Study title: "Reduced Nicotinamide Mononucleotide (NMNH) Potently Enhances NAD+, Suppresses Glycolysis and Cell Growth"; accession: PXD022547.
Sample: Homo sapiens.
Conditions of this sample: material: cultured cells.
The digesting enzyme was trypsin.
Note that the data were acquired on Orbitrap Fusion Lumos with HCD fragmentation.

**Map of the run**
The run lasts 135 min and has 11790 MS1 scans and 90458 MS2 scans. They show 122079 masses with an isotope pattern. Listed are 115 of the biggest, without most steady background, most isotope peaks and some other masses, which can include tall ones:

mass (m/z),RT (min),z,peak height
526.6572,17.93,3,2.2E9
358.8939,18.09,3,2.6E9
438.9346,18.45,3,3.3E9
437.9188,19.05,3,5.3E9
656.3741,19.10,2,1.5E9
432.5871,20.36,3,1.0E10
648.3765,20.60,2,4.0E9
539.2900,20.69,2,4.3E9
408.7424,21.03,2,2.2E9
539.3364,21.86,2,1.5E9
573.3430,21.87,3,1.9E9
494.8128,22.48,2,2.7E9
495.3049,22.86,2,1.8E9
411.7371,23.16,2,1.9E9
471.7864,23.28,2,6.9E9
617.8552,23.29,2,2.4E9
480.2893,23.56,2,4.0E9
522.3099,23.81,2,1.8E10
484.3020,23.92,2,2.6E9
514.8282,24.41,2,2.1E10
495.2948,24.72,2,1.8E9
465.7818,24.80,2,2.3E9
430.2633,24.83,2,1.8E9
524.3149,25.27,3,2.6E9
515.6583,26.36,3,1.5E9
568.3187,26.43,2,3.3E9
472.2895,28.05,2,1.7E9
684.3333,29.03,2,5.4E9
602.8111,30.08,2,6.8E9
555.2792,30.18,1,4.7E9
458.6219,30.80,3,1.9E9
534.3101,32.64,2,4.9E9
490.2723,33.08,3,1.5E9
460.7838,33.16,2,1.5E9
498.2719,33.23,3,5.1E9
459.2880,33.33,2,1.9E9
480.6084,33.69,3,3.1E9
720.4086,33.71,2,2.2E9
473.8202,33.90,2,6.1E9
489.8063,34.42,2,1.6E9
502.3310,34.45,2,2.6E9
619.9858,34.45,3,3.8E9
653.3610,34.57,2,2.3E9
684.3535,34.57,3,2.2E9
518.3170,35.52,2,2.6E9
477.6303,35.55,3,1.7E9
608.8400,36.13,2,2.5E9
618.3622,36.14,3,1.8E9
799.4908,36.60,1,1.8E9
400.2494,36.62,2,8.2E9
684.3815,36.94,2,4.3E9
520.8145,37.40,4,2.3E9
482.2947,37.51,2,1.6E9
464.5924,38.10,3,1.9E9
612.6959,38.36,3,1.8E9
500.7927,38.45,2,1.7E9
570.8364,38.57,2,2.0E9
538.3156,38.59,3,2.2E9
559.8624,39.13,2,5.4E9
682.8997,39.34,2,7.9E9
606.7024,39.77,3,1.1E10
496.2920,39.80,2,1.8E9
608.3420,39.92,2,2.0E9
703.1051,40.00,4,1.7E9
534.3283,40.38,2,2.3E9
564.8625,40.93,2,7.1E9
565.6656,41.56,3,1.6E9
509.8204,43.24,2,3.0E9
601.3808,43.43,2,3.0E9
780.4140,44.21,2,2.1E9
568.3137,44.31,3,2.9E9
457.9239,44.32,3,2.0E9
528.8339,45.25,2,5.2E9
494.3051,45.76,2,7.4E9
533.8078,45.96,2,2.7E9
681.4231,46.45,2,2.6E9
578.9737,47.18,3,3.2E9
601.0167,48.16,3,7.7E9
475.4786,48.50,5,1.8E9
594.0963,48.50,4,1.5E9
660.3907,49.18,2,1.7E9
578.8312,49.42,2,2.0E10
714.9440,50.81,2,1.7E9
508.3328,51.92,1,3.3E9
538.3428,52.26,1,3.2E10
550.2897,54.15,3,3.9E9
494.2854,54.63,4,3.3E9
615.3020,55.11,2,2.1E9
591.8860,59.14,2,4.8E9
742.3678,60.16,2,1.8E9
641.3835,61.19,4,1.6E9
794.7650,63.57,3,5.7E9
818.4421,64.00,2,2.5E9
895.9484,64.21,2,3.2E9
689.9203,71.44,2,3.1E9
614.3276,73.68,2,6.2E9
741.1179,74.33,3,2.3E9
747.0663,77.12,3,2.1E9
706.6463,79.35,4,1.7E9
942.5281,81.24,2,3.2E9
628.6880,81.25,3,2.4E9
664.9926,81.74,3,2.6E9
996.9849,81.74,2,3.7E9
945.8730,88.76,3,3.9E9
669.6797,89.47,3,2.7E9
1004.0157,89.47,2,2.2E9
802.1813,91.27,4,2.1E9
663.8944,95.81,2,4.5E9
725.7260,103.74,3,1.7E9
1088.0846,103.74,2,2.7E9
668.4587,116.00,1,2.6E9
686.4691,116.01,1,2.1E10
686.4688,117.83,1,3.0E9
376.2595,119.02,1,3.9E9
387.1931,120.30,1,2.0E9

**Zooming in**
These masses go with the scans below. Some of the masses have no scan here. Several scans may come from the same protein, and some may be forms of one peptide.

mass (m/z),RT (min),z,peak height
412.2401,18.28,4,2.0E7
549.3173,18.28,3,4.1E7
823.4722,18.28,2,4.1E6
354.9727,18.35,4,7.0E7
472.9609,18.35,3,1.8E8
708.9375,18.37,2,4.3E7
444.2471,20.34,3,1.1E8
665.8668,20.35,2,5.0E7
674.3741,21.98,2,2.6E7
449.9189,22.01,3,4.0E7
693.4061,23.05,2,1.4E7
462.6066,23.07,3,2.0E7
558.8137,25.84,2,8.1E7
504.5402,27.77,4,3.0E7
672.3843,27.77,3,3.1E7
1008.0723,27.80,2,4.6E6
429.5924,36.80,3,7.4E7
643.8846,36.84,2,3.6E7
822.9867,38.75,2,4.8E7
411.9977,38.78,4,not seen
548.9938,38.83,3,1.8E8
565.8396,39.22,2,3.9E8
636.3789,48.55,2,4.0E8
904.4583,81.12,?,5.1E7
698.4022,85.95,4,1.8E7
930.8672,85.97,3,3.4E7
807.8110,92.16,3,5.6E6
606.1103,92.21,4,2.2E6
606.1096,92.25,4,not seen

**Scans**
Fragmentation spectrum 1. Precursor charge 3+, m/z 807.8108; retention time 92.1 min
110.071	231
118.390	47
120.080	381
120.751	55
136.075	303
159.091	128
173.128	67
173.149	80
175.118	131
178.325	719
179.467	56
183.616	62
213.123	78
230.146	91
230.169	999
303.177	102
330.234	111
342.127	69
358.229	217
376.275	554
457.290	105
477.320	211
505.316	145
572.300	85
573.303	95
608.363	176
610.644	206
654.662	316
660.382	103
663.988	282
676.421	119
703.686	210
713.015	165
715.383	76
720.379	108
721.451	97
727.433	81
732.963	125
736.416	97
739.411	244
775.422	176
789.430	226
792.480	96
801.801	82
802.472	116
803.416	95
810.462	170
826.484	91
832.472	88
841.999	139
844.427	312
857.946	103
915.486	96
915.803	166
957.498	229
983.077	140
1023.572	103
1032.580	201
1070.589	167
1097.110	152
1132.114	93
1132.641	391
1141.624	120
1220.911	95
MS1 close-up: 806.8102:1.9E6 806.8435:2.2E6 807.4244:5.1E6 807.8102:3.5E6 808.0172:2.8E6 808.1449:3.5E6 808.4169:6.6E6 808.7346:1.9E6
Top candidate: [TMT6plex]-QVEEEILALK[TMT6plex]ASFEK[TMT6plex] (high)
Protein: Plectin (PLEC, Q15149)
Peak identities: y1 +K[TMT6plex] at 376.275 | y2 +E at 505.316 | y4 +SF at 739.411 | y5 +A at 810.462 | y8²⁺ +ALK[TMT6plex] at 676.421 | y9²⁺ +L at 732.963 | y13²⁺ at 983.077 | b1 +[TMT6plex]-Q at 358.229 | b2 +V at 457.290 | b4 +EE at 715.383 | b5 +E at 844.427 | b6 +I at 957.498 | b7 +L at 1070.589 | b8 +A at 1141.624 | b11²⁺ +LK[TMT6plex]A at 841.999 | b14²⁺ +SFE at 1023.572 | a1 at 330.234 | p-H2O³⁺ at 801.801 | immonium F at 120.080 | tag ion at 230.169

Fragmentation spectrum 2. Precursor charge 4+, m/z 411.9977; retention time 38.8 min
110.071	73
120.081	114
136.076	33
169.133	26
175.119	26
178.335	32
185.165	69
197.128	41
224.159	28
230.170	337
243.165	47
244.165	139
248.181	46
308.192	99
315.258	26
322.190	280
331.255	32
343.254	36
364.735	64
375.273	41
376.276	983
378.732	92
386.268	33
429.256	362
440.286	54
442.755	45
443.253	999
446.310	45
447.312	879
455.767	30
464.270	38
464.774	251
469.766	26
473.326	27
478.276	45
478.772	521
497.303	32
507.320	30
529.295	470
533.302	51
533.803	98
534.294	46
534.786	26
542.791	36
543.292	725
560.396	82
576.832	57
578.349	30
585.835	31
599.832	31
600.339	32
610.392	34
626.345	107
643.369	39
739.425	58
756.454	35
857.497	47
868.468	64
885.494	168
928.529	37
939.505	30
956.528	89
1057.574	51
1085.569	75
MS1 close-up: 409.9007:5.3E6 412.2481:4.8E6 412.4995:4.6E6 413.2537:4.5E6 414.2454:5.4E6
Top candidate: [TMT6plex]-RQELEAELAK[TMT6plex] (high)
Protein: Plectin (PLEC, Q15149)
Peak identities: y1 +K[TMT6plex] at 376.276 | y2 +A at 447.312 | y2²⁺ at 224.159 | y3 +L at 560.396 | b1 +[TMT6plex]-R at 386.268 | b3 +QE at 643.369 | b3²⁺ at 322.190 | b4 +L at 756.454 | b4²⁺ at 378.732 | b5 +E at 885.494 | b5²⁺ at 443.253 | b6 +A at 956.528 | b6²⁺ at 478.772 | b7 +E at 1085.569 | b7²⁺ at 543.292 | b8²⁺ +L at 599.832 | b2-NH3 at 497.303 | b3-NH3 at 626.345 | b4-NH3 at 739.425 | b5-NH3 at 868.468 | b6-NH3 at 939.505 | b6-H2O²⁺ at 469.766 | b7-H2O²⁺ at 534.294 | b7-NH3²⁺ at 534.786 | a5 at 857.497 | a7 at 1057.574 | tag ion at 230.170 | b8²⁺ 13C at 600.339

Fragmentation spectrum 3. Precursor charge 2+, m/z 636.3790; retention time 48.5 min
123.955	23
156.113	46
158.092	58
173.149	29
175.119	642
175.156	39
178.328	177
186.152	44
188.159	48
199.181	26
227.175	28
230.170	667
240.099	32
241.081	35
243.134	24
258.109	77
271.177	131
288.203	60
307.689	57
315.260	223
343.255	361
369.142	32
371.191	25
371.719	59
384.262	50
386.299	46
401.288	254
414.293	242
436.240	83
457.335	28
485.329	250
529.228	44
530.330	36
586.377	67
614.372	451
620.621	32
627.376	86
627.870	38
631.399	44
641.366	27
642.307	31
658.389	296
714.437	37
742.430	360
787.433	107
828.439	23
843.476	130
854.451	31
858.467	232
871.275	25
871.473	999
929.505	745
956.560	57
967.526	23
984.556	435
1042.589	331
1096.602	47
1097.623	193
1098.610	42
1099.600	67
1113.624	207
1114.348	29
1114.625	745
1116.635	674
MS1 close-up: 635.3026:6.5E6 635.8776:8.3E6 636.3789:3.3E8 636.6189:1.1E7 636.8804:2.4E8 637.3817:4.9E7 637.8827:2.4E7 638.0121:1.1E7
Top candidate: [TMT6plex]-LAAEQELIR (high)
Protein: Plectin (PLEC, Q15149)
Peak identities: y1 +R at 175.119 | y2 +I at 288.203 | y3 +L at 401.288 | y4 +E at 530.330 | y5 +Q at 658.389 | y6 +E at 787.433 | y7 +A at 858.467 | y8 +A at 929.505 | b1 +[TMT6plex]-L at 343.255 | b2 +A at 414.293 | b3 +A at 485.329 | b4 +E at 614.372 | b5 +Q at 742.430 | b6 +E at 871.473 | b7 +L at 984.556 | y1-NH3 at 158.092 | y2-NH3 at 271.177 | y3-NH3 at 384.262 | y5-NH3 at 641.366 | b6-NH3 at 854.451 | b7-NH3 at 967.526 | a1 at 315.260 | a2 at 386.299 | a3 at 457.335 | a4 at 586.377 | a5 at 714.437 | a6 at 843.476 | a7 at 956.560 | p-H2O²⁺ at 627.376 | p-NH3²⁺ at 627.870 | LI-CO internal at 199.181 | LI internal at 227.175 | EQ-H2O internal at 240.099 | EL internal at 243.134 | EQ internal at 258.109 | QEL internal at 371.191 | tag ion at 230.170

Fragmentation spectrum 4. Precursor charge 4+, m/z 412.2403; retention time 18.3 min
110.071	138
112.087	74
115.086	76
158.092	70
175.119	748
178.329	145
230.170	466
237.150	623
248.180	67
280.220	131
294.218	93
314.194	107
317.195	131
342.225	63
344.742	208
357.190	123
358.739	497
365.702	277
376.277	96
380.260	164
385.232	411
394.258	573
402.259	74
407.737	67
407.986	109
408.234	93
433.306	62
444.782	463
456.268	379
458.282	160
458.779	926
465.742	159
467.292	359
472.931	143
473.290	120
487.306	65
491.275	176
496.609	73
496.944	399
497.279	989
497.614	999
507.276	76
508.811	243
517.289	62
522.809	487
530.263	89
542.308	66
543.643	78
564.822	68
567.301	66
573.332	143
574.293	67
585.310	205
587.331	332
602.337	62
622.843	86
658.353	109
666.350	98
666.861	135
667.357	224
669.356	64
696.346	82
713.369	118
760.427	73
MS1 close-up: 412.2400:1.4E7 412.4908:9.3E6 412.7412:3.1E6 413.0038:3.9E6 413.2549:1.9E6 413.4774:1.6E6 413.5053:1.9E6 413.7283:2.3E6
Top candidate: [TMT6plex]-K[TMT6plex]EAEQEAARR (high)
Protein: Plectin (PLEC, Q15149)
Peak identities: y1 +R at 175.119 | y3 +AR at 402.259 | y4 +A at 473.290 | y4²⁺ at 237.150 | y5 +E at 602.337 | y6²⁺ +Q at 365.702 | y8²⁺ +AE at 465.742 | y9²⁺ +E at 530.263 | b1²⁺ +[TMT6plex]-K[TMT6plex] at 294.218 | b2²⁺ +E at 358.739 | b3²⁺ +A at 394.258 | b4²⁺ +E at 458.779 | b5²⁺ +Q at 522.809 | b6²⁺ +E at 587.331 | b7²⁺ +A at 622.843 | y1-NH3 at 158.092 | y2-NH3 at 314.194 | y3-NH3 at 385.232 | y4-NH3 at 456.268 | y5-NH3 at 585.310 | y6-NH3 at 713.369 | y6-NH3²⁺ at 357.190 | p-H2O⁴⁺ at 407.737 | p-NH3⁴⁺ at 407.986 | immonium R-NH3 at 112.087 | tag ion at 230.170 | p-NH3⁴⁺ 13C at 408.234

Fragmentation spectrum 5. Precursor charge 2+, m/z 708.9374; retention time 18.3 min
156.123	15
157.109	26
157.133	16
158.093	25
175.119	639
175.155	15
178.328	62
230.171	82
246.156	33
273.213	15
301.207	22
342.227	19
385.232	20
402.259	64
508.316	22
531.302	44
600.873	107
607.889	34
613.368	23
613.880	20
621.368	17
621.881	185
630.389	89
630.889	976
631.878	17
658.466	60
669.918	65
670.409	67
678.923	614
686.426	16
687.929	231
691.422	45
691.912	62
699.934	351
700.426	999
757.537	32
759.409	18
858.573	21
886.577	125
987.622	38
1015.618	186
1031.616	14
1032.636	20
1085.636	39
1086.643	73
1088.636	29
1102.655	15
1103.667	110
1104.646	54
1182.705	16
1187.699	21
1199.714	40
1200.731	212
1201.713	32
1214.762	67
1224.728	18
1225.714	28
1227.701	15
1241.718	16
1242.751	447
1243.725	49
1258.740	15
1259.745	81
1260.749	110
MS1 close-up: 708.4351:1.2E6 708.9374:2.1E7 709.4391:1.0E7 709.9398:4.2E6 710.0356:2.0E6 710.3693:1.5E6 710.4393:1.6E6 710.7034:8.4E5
Top candidate: [TMT6plex]-AK[TMT6plex]VEEARR (high)
Protein: Plectin (PLEC, Q15149)
Peak identities: y1 +R at 175.119 | y3 +AR at 402.259 | y4 +E at 531.302 | y6 +VE at 759.409 | b1 +[TMT6plex]-A at 301.207 | b2 +K[TMT6plex] at 658.466 | b3 +V at 757.537 | b4 +E at 886.577 | b5 +E at 1015.618 | b5²⁺ at 508.316 | b6 +A at 1086.643 | b7 +R at 1242.751 | b7²⁺ at 621.881 | y1-H2O at 157.109 | y1-NH3 at 158.093 | y3-NH3 at 385.232 | b7-H2O at 1224.728 | b7-NH3 at 1225.714 | b7-NH3²⁺ at 613.368 | a1 at 273.213 | a5 at 987.622 | a7 at 1214.762 | p-H2O²⁺ at 699.934 | p-NH3²⁺ at 700.426 | tag ion at 230.171

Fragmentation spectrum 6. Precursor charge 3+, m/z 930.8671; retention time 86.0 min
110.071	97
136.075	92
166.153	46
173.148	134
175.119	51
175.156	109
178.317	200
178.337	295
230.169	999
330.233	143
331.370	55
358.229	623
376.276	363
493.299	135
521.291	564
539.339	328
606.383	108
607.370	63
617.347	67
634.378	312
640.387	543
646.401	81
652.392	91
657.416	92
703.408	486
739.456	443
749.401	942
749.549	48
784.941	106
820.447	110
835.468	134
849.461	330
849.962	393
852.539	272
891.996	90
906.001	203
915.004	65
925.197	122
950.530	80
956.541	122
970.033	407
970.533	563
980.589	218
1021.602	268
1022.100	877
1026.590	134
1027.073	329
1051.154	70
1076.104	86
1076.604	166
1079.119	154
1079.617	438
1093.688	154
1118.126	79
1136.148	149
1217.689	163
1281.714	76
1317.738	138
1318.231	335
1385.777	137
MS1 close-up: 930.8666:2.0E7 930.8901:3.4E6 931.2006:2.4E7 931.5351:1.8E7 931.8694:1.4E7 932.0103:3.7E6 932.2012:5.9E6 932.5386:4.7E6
Top candidate: [TMT6plex]-QYIN[Deamidated]AIK[TMT6plex]DYELQLVTYK[TMT6plex] (high)
Protein: Plectin (PLEC, Q15149)
Peak identities: y1 +K[TMT6plex] at 376.276 | y2 +Y at 539.339 | y3 +T at 640.387 | y4 +V at 739.456 | y5 +L at 852.539 | y6 +Q at 980.589 | y7 +L at 1093.688 | y9 +YE at 1385.777 | y13²⁺ at 1021.602 | y14²⁺ +N[Deamidated] at 1079.119 | b1 +[TMT6plex]-Q at 358.229 | b2 +Y at 521.291 | b3 +I at 634.378 | b4 +N[Deamidated] at 749.401 | b5 +A at 820.447 | b8²⁺ +IK[TMT6plex]D at 703.408 | b9²⁺ +Y at 784.941 | b10²⁺ +E at 849.461 | b11²⁺ +L at 906.001 | b12²⁺ +Q at 970.033 | b14²⁺ +LV at 1076.104 | b3-NH3 at 617.347 | b15-NH3²⁺ at 1118.126 | a1 at 330.233 | a2 at 493.299 | a3 at 606.383 | p-NH3³⁺ at 925.197 | N[Deamidated]AIK[TMT6plex] internal at 657.416 | immonium Y at 136.075 | tag ion at 230.169 | b10²⁺ 13C at 849.962 | b12²⁺ 13C at 970.533 | b14²⁺ 13C at 1076.604

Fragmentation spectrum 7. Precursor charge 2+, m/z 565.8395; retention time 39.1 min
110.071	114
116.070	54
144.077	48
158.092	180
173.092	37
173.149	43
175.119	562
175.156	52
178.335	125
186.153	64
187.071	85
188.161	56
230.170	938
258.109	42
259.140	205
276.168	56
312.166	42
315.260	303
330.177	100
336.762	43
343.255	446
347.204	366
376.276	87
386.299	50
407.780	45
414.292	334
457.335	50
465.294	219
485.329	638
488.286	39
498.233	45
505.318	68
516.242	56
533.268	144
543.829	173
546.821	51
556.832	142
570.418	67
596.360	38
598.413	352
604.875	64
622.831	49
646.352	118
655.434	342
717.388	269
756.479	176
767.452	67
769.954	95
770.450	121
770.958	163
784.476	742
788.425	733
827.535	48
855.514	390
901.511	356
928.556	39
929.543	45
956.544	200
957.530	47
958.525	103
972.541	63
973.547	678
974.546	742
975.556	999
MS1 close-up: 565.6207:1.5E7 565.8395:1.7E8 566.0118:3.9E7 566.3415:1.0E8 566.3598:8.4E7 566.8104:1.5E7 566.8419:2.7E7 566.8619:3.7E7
Top candidate: [TMT6plex]-LAAIGEATR (high)
Protein: Plectin (PLEC, Q15149)
Peak identities: y1 +R at 175.119 | y2 +T at 276.168 | y3 +A at 347.204 | y5 +GE at 533.268 | y6 +I at 646.352 | y7 +A at 717.388 | y8 +A at 788.425 | b1 +[TMT6plex]-L at 343.255 | b2 +A at 414.292 | b3 +A at 485.329 | b4 +I at 598.413 | b5 +G at 655.434 | b6 +E at 784.476 | b7 +A at 855.514 | y1-NH3 at 158.092 | y2-NH3 at 259.140 | y3-NH3 at 330.177 | y5-NH3 at 516.242 | a1 at 315.260 | a2 at 386.299 | a3 at 457.335 | a4 at 570.418 | a6 at 756.479 | p-H2O²⁺ at 556.832 | AT internal at 173.092 | GE internal at 187.071 | GEA internal at 258.109 | tag ion at 230.170

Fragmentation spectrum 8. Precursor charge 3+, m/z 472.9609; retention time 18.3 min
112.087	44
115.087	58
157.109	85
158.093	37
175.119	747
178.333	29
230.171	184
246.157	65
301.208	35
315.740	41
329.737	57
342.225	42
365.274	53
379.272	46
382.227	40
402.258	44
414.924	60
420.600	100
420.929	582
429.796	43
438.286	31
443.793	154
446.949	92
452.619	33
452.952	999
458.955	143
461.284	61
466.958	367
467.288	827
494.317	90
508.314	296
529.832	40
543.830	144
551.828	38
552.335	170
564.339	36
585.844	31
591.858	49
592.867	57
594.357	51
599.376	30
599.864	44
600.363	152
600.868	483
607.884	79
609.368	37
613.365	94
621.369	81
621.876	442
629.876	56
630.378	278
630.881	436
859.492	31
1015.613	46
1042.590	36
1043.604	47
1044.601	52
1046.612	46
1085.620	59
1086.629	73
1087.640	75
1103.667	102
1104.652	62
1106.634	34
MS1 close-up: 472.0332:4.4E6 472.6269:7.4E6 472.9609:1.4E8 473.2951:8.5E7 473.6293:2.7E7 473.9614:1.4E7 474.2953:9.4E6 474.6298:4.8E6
Same neutral mass as scan 5, in a different charge state and at about the same time. Shared peaks include that scan's b1, b5, b5²⁺, y1 and y3.
Top candidate: [TMT6plex]-AK[TMT6plex]VEEARR (high)
Protein: Plectin (PLEC, Q15149)
Peak identities: y1 +R at 175.119 | y3 +AR at 402.258 | b1 +[TMT6plex]-A at 301.208 | b2²⁺ +K[TMT6plex] at 329.737 | b3²⁺ +V at 379.272 | b4²⁺ +E at 443.793 | b5 +E at 1015.613 | b5²⁺ at 508.314 | b6²⁺ +A at 543.830 | y1-H2O at 157.109 | y1-NH3 at 158.093 | b7-NH3²⁺ at 613.365 | p-H2O³⁺ at 466.958 | p-NH3³⁺ at 467.288 | immonium R-NH3 at 112.087 | tag ion at 230.171

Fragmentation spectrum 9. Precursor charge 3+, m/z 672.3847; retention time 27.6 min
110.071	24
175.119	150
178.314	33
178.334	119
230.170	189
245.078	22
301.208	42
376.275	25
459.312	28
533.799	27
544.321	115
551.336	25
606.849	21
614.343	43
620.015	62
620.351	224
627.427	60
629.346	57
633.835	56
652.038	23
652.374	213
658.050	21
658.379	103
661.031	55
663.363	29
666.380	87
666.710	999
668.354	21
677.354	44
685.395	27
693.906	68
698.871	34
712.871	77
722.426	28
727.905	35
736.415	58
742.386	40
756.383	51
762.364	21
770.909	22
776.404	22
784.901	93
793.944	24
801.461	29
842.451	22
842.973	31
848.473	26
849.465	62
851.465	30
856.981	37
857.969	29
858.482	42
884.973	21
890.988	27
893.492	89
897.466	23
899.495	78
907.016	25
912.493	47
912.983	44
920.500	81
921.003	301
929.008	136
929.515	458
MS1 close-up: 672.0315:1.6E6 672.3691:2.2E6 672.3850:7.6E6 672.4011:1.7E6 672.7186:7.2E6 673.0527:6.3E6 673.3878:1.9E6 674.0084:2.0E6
Top candidate: [TMT6plex]-AQAEREAK[TMT6plex]ELQQR (high)
Protein: Plectin (PLEC, Q15149)
Peak identities: y1 +R at 175.119 | y4 +LQQ at 544.321 | y7²⁺ +AK[TMT6plex]E at 551.336 | y9²⁺ +RE at 693.906 | y11²⁺ +AE at 793.944 | y12²⁺ +Q at 857.969 | b1 +[TMT6plex]-A at 301.208 | b4 +QAE at 629.346 | b9²⁺ at 736.415 | b11²⁺ +LQ at 856.981 | b12²⁺ +Q at 921.003 | y8-H2O²⁺ at 606.849 | y9-NH3²⁺ at 685.395 | y12-NH3²⁺ at 849.465 | b6-NH3 at 897.466 | b9-NH3²⁺ at 727.905 | b11-NH3²⁺ at 848.473 | b12-NH3²⁺ at 912.493 | p-H2O³⁺ at 666.380 | p-NH3³⁺ at 666.710 | tag ion at 230.170

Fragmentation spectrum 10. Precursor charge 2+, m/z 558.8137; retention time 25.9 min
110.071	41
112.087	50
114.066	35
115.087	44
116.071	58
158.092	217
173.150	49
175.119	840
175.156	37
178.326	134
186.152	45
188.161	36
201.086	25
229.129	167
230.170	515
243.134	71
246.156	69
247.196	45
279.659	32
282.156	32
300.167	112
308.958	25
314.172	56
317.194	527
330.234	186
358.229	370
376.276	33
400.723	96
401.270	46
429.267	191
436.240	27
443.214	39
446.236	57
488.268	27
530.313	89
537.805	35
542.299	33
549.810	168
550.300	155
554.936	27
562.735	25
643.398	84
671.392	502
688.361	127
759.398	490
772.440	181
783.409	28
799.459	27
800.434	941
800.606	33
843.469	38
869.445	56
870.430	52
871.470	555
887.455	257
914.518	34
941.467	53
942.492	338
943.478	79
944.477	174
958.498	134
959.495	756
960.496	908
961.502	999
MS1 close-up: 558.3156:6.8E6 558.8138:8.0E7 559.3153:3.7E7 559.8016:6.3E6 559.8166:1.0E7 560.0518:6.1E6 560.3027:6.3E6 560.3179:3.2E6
Top candidate: [TMT6plex]-QAELEAAR (high)
Protein: Plectin (PLEC, Q15149) (or a close relative)
Peak identities: y1 +R at 175.119 | y2 +A at 246.156 | y3 +A at 317.194 | y4 +E at 446.236 | y6 +EL at 688.361 | y7 +A at 759.398 | b1 +[TMT6plex]-Q at 358.229 | b2 +A at 429.267 | b4 +EL at 671.392 | b5 +E at 800.434 | b6 +A at 871.470 | y1-NH3 at 158.092 | y2-NH3 at 229.129 | y3-NH3 at 300.167 | b5-NH3 at 783.409 | a1 at 330.234 | a2 at 401.270 | a3 at 530.313 | a4 at 643.398 | a5 at 772.440 | p-H2O²⁺ at 549.810 | p-NH3²⁺ at 550.300 | AE internal at 201.086 | EL internal at 243.134 | AEL internal at 314.172 | AELE internal at 443.214 | immonium R-NH3 at 112.087 | tag ion at 230.170

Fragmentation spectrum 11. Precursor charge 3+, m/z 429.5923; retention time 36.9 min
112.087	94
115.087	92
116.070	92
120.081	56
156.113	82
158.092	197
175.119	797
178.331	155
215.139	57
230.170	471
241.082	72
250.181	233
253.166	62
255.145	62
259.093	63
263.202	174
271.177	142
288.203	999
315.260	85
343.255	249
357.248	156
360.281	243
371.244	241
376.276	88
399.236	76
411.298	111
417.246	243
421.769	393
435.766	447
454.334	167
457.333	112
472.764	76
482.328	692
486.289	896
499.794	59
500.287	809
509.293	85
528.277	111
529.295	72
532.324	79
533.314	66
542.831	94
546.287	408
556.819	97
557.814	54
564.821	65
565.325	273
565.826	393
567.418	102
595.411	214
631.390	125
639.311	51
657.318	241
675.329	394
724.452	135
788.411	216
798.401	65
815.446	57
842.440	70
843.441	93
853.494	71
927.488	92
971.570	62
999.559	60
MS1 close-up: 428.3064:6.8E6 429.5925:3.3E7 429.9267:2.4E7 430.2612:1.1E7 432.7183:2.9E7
Top candidate: [TMT6plex]-LRIEEEIR (high)
Protein: Plectin (PLEC, Q15149)
Peak identities: y1 +R at 175.119 | y2 +I at 288.203 | y3 +E at 417.246 | y4 +E at 546.287 | y5 +E at 675.329 | y6 +I at 788.411 | y7²⁺ +R at 472.764 | b1 +[TMT6plex]-L at 343.255 | b2²⁺ +R at 250.181 | b4²⁺ +IE at 371.244 | b5²⁺ +E at 435.766 | b6 +E at 999.559 | b6²⁺ at 500.287 | y1-NH3 at 158.092 | y2-NH3 at 271.177 | y3-H2O at 399.236 | y4-H2O at 528.277 | y5-H2O at 657.318 | y7-NH3 at 927.488 | b2-NH3 at 482.328 | b3-NH3 at 595.411 | b4-NH3 at 724.452 | b5-NH3 at 853.494 | a1 at 315.260 | a6 at 971.570 | EE-H2O internal at 241.082 | EE internal at 259.093 | immonium R-NH3 at 112.087 | tag ion at 230.170

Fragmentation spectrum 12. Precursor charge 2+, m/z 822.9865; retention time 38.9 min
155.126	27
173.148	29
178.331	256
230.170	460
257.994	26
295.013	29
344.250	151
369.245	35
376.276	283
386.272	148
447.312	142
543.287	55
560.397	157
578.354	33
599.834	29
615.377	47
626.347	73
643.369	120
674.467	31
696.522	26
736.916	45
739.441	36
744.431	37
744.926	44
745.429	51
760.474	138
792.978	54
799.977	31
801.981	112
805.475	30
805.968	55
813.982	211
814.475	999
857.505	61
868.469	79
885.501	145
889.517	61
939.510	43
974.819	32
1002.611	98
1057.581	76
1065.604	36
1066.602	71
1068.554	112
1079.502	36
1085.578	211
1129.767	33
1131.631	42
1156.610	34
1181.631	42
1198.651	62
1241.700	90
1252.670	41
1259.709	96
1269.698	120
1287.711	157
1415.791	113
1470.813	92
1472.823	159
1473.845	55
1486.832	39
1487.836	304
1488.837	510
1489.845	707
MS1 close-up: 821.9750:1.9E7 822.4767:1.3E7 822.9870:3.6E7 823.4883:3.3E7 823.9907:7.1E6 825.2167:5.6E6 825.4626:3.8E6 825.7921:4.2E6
The same neutral mass as scan 2, in a different charge state and at about the same time. Shared peaks include scan 2's b3, b5, b7, b7²⁺, b8²⁺, y1, y2 and y3.
Top candidate: [TMT6plex]-RQELEAELAK[TMT6plex] (high)
Protein: Plectin (PLEC, Q15149)
Peak identities: y1 +K[TMT6plex] at 376.276 | y2 +A at 447.312 | y3 +L at 560.397 | y5 +AE at 760.474 | y6 +E at 889.517 | y7 +L at 1002.611 | y8 +E at 1131.631 | y9 +Q at 1259.709 | b1 +[TMT6plex]-R at 386.272 | b3 +QE at 643.369 | b5 +LE at 885.501 | b7 +AE at 1085.578 | b7²⁺ at 543.287 | b8 +L at 1198.651 | b8²⁺ at 599.834 | b9 +A at 1269.698 | y9-H2O at 1241.700 | b3-NH3 at 626.347 | b4-NH3 at 739.441 | b5-NH3 at 868.469 | b6-NH3 at 939.510 | b7-NH3 at 1068.554 | b8-NH3 at 1181.631 | b9-NH3 at 1252.670 | a3 at 615.377 | a5 at 857.505 | a7 at 1057.581 | p-H2O²⁺ at 813.982 | p-NH3²⁺ at 814.475 | tag ion at 230.170

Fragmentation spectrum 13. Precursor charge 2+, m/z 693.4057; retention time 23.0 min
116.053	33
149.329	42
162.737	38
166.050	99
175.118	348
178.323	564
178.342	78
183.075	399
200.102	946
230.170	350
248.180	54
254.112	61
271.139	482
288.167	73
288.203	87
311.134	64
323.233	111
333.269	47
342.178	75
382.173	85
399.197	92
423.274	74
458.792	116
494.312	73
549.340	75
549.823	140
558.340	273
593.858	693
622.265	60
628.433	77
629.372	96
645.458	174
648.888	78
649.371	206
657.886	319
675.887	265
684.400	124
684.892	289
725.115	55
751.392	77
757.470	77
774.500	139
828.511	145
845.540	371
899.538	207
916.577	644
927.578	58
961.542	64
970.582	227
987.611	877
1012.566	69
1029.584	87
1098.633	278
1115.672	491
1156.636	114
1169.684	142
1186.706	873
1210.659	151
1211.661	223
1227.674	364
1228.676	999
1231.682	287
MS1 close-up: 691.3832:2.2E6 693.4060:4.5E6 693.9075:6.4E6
Top candidate: AQAQAAAEK[TMT6plex]LR (high)
Protein: Plectin (PLEC, Q15149)
Peak identities: y1 +R at 175.118 | y2 +L at 288.203 | y3 +K[TMT6plex] at 645.458 | y4 +E at 774.500 | y5 +A at 845.540 | y5²⁺ at 423.274 | y6 +A at 916.577 | y6²⁺ at 458.792 | y7 +A at 987.611 | y7²⁺ at 494.312 | y8 +Q at 1115.672 | y8²⁺ at 558.340 | y9 +A at 1186.706 | y9²⁺ at 593.858 | y10²⁺ +Q at 657.886 | b2 +AQ at 200.102 | b3 +A at 271.139 | b4 +Q at 399.197 | y3-NH3 at 628.433 | y4-NH3 at 757.470 | y5-NH3 at 828.511 | y7-NH3 at 970.582 | y8-NH3 at 1098.633 | y8-H2O²⁺ at 549.340 | y8-NH3²⁺ at 549.823 | y9-NH3 at 1169.684 | y10-H2O²⁺ at 648.888 | y10-NH3²⁺ at 649.371 | b2-NH3 at 183.075 | b3-NH3 at 254.112 | b4-NH3 at 382.173 | p-H2O²⁺ at 684.400 | p-NH3²⁺ at 684.892 | AQAA internal at 342.178 | tag ion at 230.170

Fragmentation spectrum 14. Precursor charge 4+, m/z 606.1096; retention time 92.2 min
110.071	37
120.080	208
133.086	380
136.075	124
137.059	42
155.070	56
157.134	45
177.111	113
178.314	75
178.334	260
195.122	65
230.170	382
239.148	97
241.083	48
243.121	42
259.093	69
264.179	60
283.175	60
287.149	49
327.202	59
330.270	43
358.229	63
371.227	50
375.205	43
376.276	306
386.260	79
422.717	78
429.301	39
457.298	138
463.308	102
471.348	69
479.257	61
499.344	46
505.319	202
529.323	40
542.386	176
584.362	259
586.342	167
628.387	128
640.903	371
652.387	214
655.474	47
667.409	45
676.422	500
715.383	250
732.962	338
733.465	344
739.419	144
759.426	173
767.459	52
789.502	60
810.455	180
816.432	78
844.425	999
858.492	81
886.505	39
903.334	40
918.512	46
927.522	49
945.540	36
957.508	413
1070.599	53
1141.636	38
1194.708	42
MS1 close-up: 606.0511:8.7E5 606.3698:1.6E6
Same neutral mass as scan 1, in a different charge state and at about the same time. Shared peaks include scan 1's b7, b8, y1, y2, y4, y5, y8²⁺ and y9²⁺.
Top candidate: [TMT6plex]-QVEEEILALK[TMT6plex]ASFEK[TMT6plex] (high)
Protein: Plectin (PLEC, Q15149)
Peak identities: y1 +K[TMT6plex] at 376.276 | y2 +E at 505.319 | y3 +F at 652.387 | y4 +S at 739.419 | y5 +A at 810.455 | y6²⁺ +K[TMT6plex] at 584.362 | y7²⁺ +L at 640.903 | y8²⁺ +A at 676.422 | y9²⁺ +L at 732.962 | y10²⁺ +I at 789.502 | b1 +[TMT6plex]-Q at 358.229 | b2 +V at 457.298 | b3 +E at 586.342 | b4 +E at 715.383 | b5 +E at 844.425 | b6 +I at 957.508 | b7 +L at 1070.599 | b8 +A at 1141.636 | a2 at 429.301 | a5 at 816.432 | EE-H2O internal at 241.083 | EE internal at 259.093 | LK[TMT6plex] internal at 471.348 | ALK[TMT6plex] internal at 542.386 | LALK[TMT6plex] internal at 655.474 | immonium F at 120.080 | tag ion at 230.170 | y9²⁺ 13C at 733.465

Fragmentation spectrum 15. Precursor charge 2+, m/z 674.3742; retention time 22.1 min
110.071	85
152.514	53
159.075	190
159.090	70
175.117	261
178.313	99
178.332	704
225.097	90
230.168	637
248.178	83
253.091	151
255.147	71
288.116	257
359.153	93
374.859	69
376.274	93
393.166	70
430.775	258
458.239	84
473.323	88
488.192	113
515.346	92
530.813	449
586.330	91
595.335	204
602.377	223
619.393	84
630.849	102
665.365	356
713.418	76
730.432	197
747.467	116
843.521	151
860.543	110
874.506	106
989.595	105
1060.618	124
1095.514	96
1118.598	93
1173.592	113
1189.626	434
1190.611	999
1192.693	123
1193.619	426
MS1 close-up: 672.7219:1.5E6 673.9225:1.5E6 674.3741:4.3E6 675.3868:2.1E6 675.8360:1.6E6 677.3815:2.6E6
Top candidate: SAEAELQSK[TMT6plex]R (high)
Protein: Plectin (PLEC, Q15149)
Peak identities: y1 +R at 175.117 | y4 +QSK[TMT6plex] at 747.467 | y5 +L at 860.543 | y5²⁺ at 430.775 | y6 +E at 989.595 | y7 +A at 1060.618 | y7²⁺ at 530.813 | y8²⁺ +E at 595.335 | y9²⁺ +A at 630.849 | b2 +SA at 159.075 | b3 +E at 288.116 | b4 +A at 359.153 | b5 +E at 488.192 | y2-NH3 at 515.346 | y3-NH3 at 602.377 | y4-NH3 at 730.432 | y5-NH3 at 843.521 | y8-H2O²⁺ at 586.330 | p-H2O²⁺ at 665.365 | tag ion at 230.168

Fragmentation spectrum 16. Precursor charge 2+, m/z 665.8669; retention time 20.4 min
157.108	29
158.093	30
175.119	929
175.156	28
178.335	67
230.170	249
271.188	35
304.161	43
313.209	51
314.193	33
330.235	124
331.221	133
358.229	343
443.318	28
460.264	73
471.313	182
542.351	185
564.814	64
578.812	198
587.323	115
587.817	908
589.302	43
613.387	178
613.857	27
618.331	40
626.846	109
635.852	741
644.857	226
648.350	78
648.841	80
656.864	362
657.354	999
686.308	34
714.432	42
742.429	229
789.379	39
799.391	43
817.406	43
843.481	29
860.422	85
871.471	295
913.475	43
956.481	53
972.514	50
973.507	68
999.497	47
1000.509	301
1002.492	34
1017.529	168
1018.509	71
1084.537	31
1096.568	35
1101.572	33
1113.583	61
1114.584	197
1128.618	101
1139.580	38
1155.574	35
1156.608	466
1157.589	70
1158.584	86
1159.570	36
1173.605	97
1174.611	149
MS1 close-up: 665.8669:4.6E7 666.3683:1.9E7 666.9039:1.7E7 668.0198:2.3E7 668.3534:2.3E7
Top candidate: [TMT6plex]-QLAAEEERR (high)
Protein: Plectin (PLEC, Q15149)
Peak identities: y1 +R at 175.119 | y2 +R at 331.221 | y3 +E at 460.264 | y4 +E at 589.302 | y6 +AE at 789.379 | y7 +A at 860.422 | y8 +L at 973.507 | b1 +[TMT6plex]-Q at 358.229 | b2 +L at 471.313 | b3 +A at 542.351 | b4 +A at 613.387 | b5 +E at 742.429 | b6 +E at 871.471 | b7 +E at 1000.509 | b8 +R at 1156.608 | b8²⁺ at 578.812 | y1-H2O at 157.108 | y1-NH3 at 158.093 | y2-H2O at 313.209 | y2-NH3 at 314.193 | y8-NH3 at 956.481 | b8-NH3 at 1139.580 | a1 at 330.235 | a2 at 443.318 | a5 at 714.432 | a6 at 843.481 | a7 at 972.514 | a8 at 1128.618 | p-H2O²⁺ at 656.864 | p-NH3²⁺ at 657.354 | tag ion at 230.170

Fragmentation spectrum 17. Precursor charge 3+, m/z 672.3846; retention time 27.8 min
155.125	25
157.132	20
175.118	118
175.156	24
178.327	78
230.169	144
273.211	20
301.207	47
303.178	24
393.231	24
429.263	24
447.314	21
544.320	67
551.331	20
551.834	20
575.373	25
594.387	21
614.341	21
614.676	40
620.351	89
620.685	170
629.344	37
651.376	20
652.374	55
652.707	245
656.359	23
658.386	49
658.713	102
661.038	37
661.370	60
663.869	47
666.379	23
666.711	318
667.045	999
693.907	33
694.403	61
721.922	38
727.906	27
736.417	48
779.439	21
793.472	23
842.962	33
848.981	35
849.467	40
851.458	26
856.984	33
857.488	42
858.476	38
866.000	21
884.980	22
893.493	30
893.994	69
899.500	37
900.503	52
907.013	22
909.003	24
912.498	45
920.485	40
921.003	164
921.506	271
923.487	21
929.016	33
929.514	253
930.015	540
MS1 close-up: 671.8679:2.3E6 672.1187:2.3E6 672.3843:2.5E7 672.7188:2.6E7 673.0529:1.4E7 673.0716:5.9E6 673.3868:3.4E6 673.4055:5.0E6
The same precursor as scan 9 and at about the same time. Recurring here: scan 9's b4, b9²⁺, b11²⁺, b12²⁺, y1, y4, y7²⁺ and y9²⁺.
Top candidate: [TMT6plex]-AQAEREAK[TMT6plex]ELQQR (high)
Protein: Plectin (PLEC, Q15149)
Peak identities: y1 +R at 175.118 | y2 +Q at 303.178 | y4 +LQ at 544.320 | y7²⁺ +AK[TMT6plex]E at 551.331 | y9²⁺ +RE at 693.907 | b1 +[TMT6plex]-A at 301.207 | b2 +Q at 429.263 | b4 +AE at 629.344 | b5²⁺ +R at 393.231 | b9²⁺ at 736.417 | b11²⁺ +LQ at 856.984 | b12²⁺ +Q at 921.003 | y12-H2O²⁺ at 848.981 | y12-NH3²⁺ at 849.467 | b9-NH3²⁺ at 727.906 | b12-NH3²⁺ at 912.498 | a1 at 273.211 | p-H2O³⁺ at 666.379 | p-NH3³⁺ at 666.711 | tag ion at 230.169 | y7²⁺ 13C at 551.834 | b11²⁺ 13C at 857.488 | b12²⁺ 13C at 921.506

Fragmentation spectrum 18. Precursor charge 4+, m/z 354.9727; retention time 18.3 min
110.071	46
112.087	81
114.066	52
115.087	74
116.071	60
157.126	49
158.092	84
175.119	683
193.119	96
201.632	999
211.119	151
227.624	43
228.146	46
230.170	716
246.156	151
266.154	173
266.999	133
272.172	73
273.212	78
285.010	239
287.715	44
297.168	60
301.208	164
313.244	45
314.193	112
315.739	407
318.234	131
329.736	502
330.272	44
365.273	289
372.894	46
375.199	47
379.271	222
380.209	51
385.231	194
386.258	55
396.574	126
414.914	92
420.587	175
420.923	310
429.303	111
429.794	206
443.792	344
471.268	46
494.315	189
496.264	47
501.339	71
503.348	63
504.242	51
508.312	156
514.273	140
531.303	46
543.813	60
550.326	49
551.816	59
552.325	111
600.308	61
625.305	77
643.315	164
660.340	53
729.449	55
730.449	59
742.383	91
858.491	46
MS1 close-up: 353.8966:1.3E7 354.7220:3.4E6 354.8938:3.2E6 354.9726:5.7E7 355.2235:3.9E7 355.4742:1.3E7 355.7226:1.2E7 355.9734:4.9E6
Same neutral mass as scan 8, in a different charge state and at about the same time. Shared peaks include that scan's b1, b2²⁺, b3²⁺, b4²⁺, b5²⁺ and y1.
Top candidate: [TMT6plex]-AK[TMT6plex]VEEARR (high)
Protein: Plectin (PLEC, Q15149)
Peak identities: y1 +R at 175.119 | y3²⁺ +AR at 201.632 | y4 +E at 531.303 | y4²⁺ at 266.154 | y5 +E at 660.340 | y6²⁺ +V at 380.209 | y7³⁺ +K[TMT6plex] at 372.894 | b1 +[TMT6plex]-A at 301.208 | b2²⁺ +K[TMT6plex] at 329.736 | b3²⁺ +V at 379.271 | b4²⁺ +E at 443.792 | b5²⁺ +E at 508.312 | y1-NH3 at 158.092 | y2-NH3 at 314.193 | y3-NH3 at 385.231 | y3-NH3²⁺ at 193.119 | y4-NH3 at 514.273 | y5-NH3 at 643.315 | y6-NH3 at 742.383 | y7-NH3²⁺ at 550.326 | a1 at 273.212 | AR internal at 228.146 | immonium R-NH3 at 112.087 | tag ion at 230.170

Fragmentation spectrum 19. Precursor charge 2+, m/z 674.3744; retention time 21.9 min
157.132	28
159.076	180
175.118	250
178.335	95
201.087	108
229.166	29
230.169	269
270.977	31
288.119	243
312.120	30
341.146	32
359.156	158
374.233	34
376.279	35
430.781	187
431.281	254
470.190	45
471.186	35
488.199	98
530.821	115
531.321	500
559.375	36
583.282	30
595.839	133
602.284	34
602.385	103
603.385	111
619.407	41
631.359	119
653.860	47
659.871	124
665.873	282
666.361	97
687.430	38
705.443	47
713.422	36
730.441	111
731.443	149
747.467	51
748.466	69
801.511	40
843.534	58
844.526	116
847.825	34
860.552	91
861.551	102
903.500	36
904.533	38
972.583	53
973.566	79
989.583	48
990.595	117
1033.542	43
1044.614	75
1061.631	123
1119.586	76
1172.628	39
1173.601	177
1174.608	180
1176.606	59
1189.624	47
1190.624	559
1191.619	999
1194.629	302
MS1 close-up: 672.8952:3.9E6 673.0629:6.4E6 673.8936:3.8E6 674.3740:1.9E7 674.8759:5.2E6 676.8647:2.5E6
The same precursor as scan 15 and at about the same time. The peaks in common include that scan's b4, b5, y1, y4, y5, y5²⁺, y6 and y7²⁺.
Top candidate: SAEAELQSK[TMT6plex]R (high)
Protein: Plectin (PLEC, Q15149)
Peak identities: y1 +R at 175.118 | y3 +SK[TMT6plex] at 619.407 | y4 +Q at 747.467 | y5 +L at 860.552 | y5²⁺ at 430.781 | y6 +E at 989.583 | y7²⁺ +A at 530.821 | b2 +SA at 159.076 | b3 +E at 288.119 | b4 +A at 359.156 | b5 +E at 488.199 | y3-NH3 at 602.385 | y4-NH3 at 730.441 | y5-NH3 at 843.534 | b4-H2O at 341.146 | b5-H2O at 470.190 | tag ion at 230.169

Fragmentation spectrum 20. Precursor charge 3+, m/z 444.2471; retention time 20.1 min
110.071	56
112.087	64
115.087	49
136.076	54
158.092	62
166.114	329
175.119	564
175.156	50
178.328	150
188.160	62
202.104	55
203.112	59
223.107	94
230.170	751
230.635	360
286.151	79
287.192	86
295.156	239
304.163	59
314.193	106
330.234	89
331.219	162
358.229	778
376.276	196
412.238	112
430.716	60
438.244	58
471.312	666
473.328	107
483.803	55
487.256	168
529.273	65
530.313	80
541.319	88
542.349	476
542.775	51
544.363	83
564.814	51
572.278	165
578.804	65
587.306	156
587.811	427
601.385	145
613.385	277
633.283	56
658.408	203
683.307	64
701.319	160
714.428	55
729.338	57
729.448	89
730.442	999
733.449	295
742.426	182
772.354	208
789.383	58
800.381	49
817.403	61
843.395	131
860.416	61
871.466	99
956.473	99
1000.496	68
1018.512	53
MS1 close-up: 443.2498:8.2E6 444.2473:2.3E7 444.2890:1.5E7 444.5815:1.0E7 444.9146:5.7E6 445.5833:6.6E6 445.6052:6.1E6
The same neutral mass as scan 16, in a different charge state and at about the same time. The peaks in common include scan 16's b4, b5, b6, b8²⁺, y1, y2, y6 and y7.
Top candidate: [TMT6plex]-QLAAEEERR (high)
Protein: Plectin (PLEC, Q15149)
Peak identities: y1 +R at 175.119 | y2 +R at 331.219 | y2²⁺ at 166.114 | y3²⁺ +E at 230.635 | y4²⁺ +E at 295.156 | y6 +AE at 789.383 | y7 +A at 860.416 | y7²⁺ at 430.716 | y8²⁺ +L at 487.256 | b1 +[TMT6plex]-Q at 358.229 | b2 +L at 471.312 | b3 +A at 542.349 | b4 +A at 613.385 | b5 +E at 742.426 | b6 +E at 871.466 | b8²⁺ +ER at 578.804 | y1-NH3 at 158.092 | y2-NH3 at 314.193 | y4-NH3 at 572.278 | y4-H2O²⁺ at 286.151 | y5-NH3 at 701.319 | y6-NH3 at 772.354 | y7-NH3 at 843.395 | y8-NH3 at 956.473 | a1 at 330.234 | p-H2O³⁺ at 438.244 | immonium R-NH3 at 112.087 | tag ion at 230.170

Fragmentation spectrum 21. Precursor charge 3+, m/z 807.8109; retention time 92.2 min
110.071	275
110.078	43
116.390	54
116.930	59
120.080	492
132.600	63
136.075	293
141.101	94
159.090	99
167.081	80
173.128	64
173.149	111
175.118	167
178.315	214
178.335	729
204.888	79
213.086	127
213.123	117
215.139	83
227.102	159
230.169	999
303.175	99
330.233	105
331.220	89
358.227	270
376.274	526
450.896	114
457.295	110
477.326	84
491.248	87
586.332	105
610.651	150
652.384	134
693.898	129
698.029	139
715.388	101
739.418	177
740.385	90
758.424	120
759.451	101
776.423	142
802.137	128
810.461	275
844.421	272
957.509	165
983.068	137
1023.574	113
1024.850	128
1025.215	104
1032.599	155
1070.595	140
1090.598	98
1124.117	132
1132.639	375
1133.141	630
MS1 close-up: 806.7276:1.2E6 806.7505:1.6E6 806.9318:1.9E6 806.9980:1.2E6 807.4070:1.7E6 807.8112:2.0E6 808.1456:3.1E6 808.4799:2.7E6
The same precursor as scan 1 and at about the same time. The peaks in common include scan 1's b5, b6, b7, b14²⁺, y1, y4, y5 and y13²⁺.
Top candidate: [TMT6plex]-QVEEEILALK[TMT6plex]ASFEK[TMT6plex] (high)
Protein: Plectin (PLEC, Q15149)
Peak identities: y1 +K[TMT6plex] at 376.274 | y3 +FE at 652.384 | y4 +S at 739.418 | y5 +A at 810.461 | y13²⁺ at 983.068 | y14²⁺ +V at 1032.599 | b1 +[TMT6plex]-Q at 358.227 | b2 +V at 457.295 | b3 +E at 586.332 | b4 +E at 715.388 | b5 +E at 844.421 | b6 +I at 957.509 | b7 +L at 1070.595 | b14²⁺ at 1023.574 | a1 at 330.233 | p-NH3³⁺ at 802.137 | immonium F at 120.080 | tag ion at 230.169

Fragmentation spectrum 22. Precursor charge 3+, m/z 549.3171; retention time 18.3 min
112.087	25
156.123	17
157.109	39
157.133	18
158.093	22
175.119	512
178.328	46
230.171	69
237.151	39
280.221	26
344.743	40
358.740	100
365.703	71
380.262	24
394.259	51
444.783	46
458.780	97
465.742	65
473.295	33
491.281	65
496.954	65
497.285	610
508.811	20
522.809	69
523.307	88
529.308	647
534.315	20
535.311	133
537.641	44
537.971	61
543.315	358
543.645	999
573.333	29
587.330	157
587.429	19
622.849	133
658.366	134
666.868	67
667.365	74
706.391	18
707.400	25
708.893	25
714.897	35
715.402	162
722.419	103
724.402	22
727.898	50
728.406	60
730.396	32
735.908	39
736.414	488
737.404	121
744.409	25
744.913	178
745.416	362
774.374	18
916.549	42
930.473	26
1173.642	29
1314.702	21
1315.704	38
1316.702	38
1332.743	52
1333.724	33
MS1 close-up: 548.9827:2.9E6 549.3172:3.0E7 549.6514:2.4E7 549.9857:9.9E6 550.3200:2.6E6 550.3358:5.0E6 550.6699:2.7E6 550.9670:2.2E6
Same neutral mass as scan 4, at another charge and at about the same time. The peaks in common include scan 4's b5²⁺, b6²⁺, b7²⁺, y1, y4, y4²⁺, y6²⁺ and y8²⁺.
Top candidate: [TMT6plex]-K[TMT6plex]EAEQEAARR (high)
Protein: Plectin (PLEC, Q15149)
Peak identities: y1 +R at 175.119 | y4 +AAR at 473.295 | y4²⁺ at 237.151 | y6 +QE at 730.396 | y6²⁺ at 365.703 | y8 +AE at 930.473 | y8²⁺ at 465.742 | b1 +[TMT6plex]-K[TMT6plex] at 587.429 | b2²⁺ +E at 358.740 | b3²⁺ +A at 394.259 | b4 +E at 916.549 | b4²⁺ at 458.780 | b5²⁺ +Q at 522.809 | b6 +E at 1173.642 | b6²⁺ at 587.330 | b7²⁺ +A at 622.849 | b8²⁺ +A at 658.366 | b9²⁺ +R at 736.414 | y1-H2O at 157.109 | y1-NH3 at 158.093 | b9-NH3²⁺ at 727.898 | p-H2O³⁺ at 543.315 | p-NH3³⁺ at 543.645 | immonium R-NH3 at 112.087 | tag ion at 230.171 | b5²⁺ 13C at 523.307 | b9-NH3²⁺ 13C at 728.406

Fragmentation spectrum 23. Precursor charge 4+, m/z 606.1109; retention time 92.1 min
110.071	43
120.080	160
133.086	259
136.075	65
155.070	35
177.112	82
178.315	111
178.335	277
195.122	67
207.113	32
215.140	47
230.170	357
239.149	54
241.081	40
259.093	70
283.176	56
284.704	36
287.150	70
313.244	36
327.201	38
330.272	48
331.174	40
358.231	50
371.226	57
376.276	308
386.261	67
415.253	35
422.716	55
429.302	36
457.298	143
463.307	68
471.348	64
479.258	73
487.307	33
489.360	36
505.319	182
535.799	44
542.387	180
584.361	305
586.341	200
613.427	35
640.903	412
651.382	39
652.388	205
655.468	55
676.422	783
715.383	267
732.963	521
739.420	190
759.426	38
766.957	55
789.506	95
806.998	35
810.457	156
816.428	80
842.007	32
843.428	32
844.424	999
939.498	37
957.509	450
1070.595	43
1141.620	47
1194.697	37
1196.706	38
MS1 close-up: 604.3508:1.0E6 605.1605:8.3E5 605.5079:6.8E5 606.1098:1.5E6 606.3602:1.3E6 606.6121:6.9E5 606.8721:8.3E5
The same neutral mass as scan 21, in a different charge state and at about the same time. Shared peaks include that scan's b4, b5, b6, b7, y1, y3, y4 and y5.
Top candidate: [TMT6plex]-QVEEEILALK[TMT6plex]ASFEK[TMT6plex] (high)
Protein: Plectin (PLEC, Q15149)
Peak identities: y1 +K[TMT6plex] at 376.276 | y2 +E at 505.319 | y3 +F at 652.388 | y4 +S at 739.420 | y5 +A at 810.457 | y6²⁺ +K[TMT6plex] at 584.361 | y7²⁺ +L at 640.903 | y8²⁺ +A at 676.422 | y9²⁺ +L at 732.963 | y10²⁺ +I at 789.506 | b1 +[TMT6plex]-Q at 358.231 | b2 +V at 457.298 | b3 +E at 586.341 | b4 +E at 715.383 | b5 +E at 844.424 | b6 +I at 957.509 | b7 +L at 1070.595 | b11²⁺ at 842.007 | y2-H2O at 487.307 | b6-H2O at 939.498 | a2 at 429.302 | a5 at 816.428 | EE-H2O internal at 241.081 | EE internal at 259.093 | LK[TMT6plex] internal at 471.348 | ALK[TMT6plex] internal at 542.387 | ALK[TMT6plex]A internal at 613.427 | LALK[TMT6plex] internal at 655.468 | immonium F at 120.080 | tag ion at 230.170

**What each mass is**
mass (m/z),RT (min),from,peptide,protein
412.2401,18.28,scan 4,[TMT6plex]-K[TMT6plex]EAEQEAARR,PLEC
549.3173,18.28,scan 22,[TMT6plex]-K[TMT6plex]EAEQEAARR,PLEC
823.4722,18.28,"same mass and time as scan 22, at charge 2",[TMT6plex]-K[TMT6plex]EAEQEAARR,PLEC
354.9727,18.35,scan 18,[TMT6plex]-AK[TMT6plex]VEEARR,PLEC
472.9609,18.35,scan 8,[TMT6plex]-AK[TMT6plex]VEEARR,PLEC
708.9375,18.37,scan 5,[TMT6plex]-AK[TMT6plex]VEEARR,PLEC
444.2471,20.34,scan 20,[TMT6plex]-QLAAEEERR,PLEC
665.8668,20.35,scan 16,[TMT6plex]-QLAAEEERR,PLEC
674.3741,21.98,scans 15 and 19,SAEAELQSK[TMT6plex]R,PLEC
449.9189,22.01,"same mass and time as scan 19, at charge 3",SAEAELQSK[TMT6plex]R,PLEC
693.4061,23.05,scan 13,AQAQAAAEK[TMT6plex]LR,PLEC
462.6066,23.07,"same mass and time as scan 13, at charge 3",AQAQAAAEK[TMT6plex]LR,PLEC
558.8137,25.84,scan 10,[TMT6plex]-QAELEAAR,PLEC (or a close relative)
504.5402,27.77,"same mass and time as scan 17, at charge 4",[TMT6plex]-AQAEREAK[TMT6plex]ELQQR,PLEC
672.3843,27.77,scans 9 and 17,[TMT6plex]-AQAEREAK[TMT6plex]ELQQR,PLEC
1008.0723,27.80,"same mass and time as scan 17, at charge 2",[TMT6plex]-AQAEREAK[TMT6plex]ELQQR,PLEC
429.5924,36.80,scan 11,[TMT6plex]-LRIEEEIR,PLEC
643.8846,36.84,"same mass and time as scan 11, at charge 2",[TMT6plex]-LRIEEEIR,PLEC
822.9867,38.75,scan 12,[TMT6plex]-RQELEAELAK[TMT6plex],PLEC
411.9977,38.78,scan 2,[TMT6plex]-RQELEAELAK[TMT6plex],PLEC
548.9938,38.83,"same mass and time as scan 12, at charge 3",[TMT6plex]-RQELEAELAK[TMT6plex],PLEC
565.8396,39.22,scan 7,[TMT6plex]-LAAIGEATR,PLEC
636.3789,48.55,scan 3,[TMT6plex]-LAAEQELIR,PLEC
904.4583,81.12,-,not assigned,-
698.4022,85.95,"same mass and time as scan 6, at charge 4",[TMT6plex]-QYIN[Deamidated]AIK[TMT6plex]DYELQLVTYK[TMT6plex],PLEC
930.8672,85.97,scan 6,[TMT6plex]-QYIN[Deamidated]AIK[TMT6plex]DYELQLVTYK[TMT6plex],PLEC
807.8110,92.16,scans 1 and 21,[TMT6plex]-QVEEEILALK[TMT6plex]ASFEK[TMT6plex],PLEC
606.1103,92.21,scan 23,[TMT6plex]-QVEEEILALK[TMT6plex]ASFEK[TMT6plex],PLEC
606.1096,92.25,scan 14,[TMT6plex]-QVEEEILALK[TMT6plex]ASFEK[TMT6plex],PLEC

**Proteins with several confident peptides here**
- Scans 1, 2, 3, 4, 5, 6, 7, 8, 9, 10, 11, 12, 13, 14, 15, 16, 17, 18, 19, 20, 21, 22 and 23: 13 peptides of Plectin (PLEC, Q15149). These scans cover residues 1411-1427, 1521-1533, 1585-1592, 1710-1719, 1846-1854, 1887-1896, 1976-1984, 2059-2073, 2101-2108, 2111-2119, 2153-2160 and 2266-2286 of its 4684 residues. 1 of the peptides could also come from a close relative.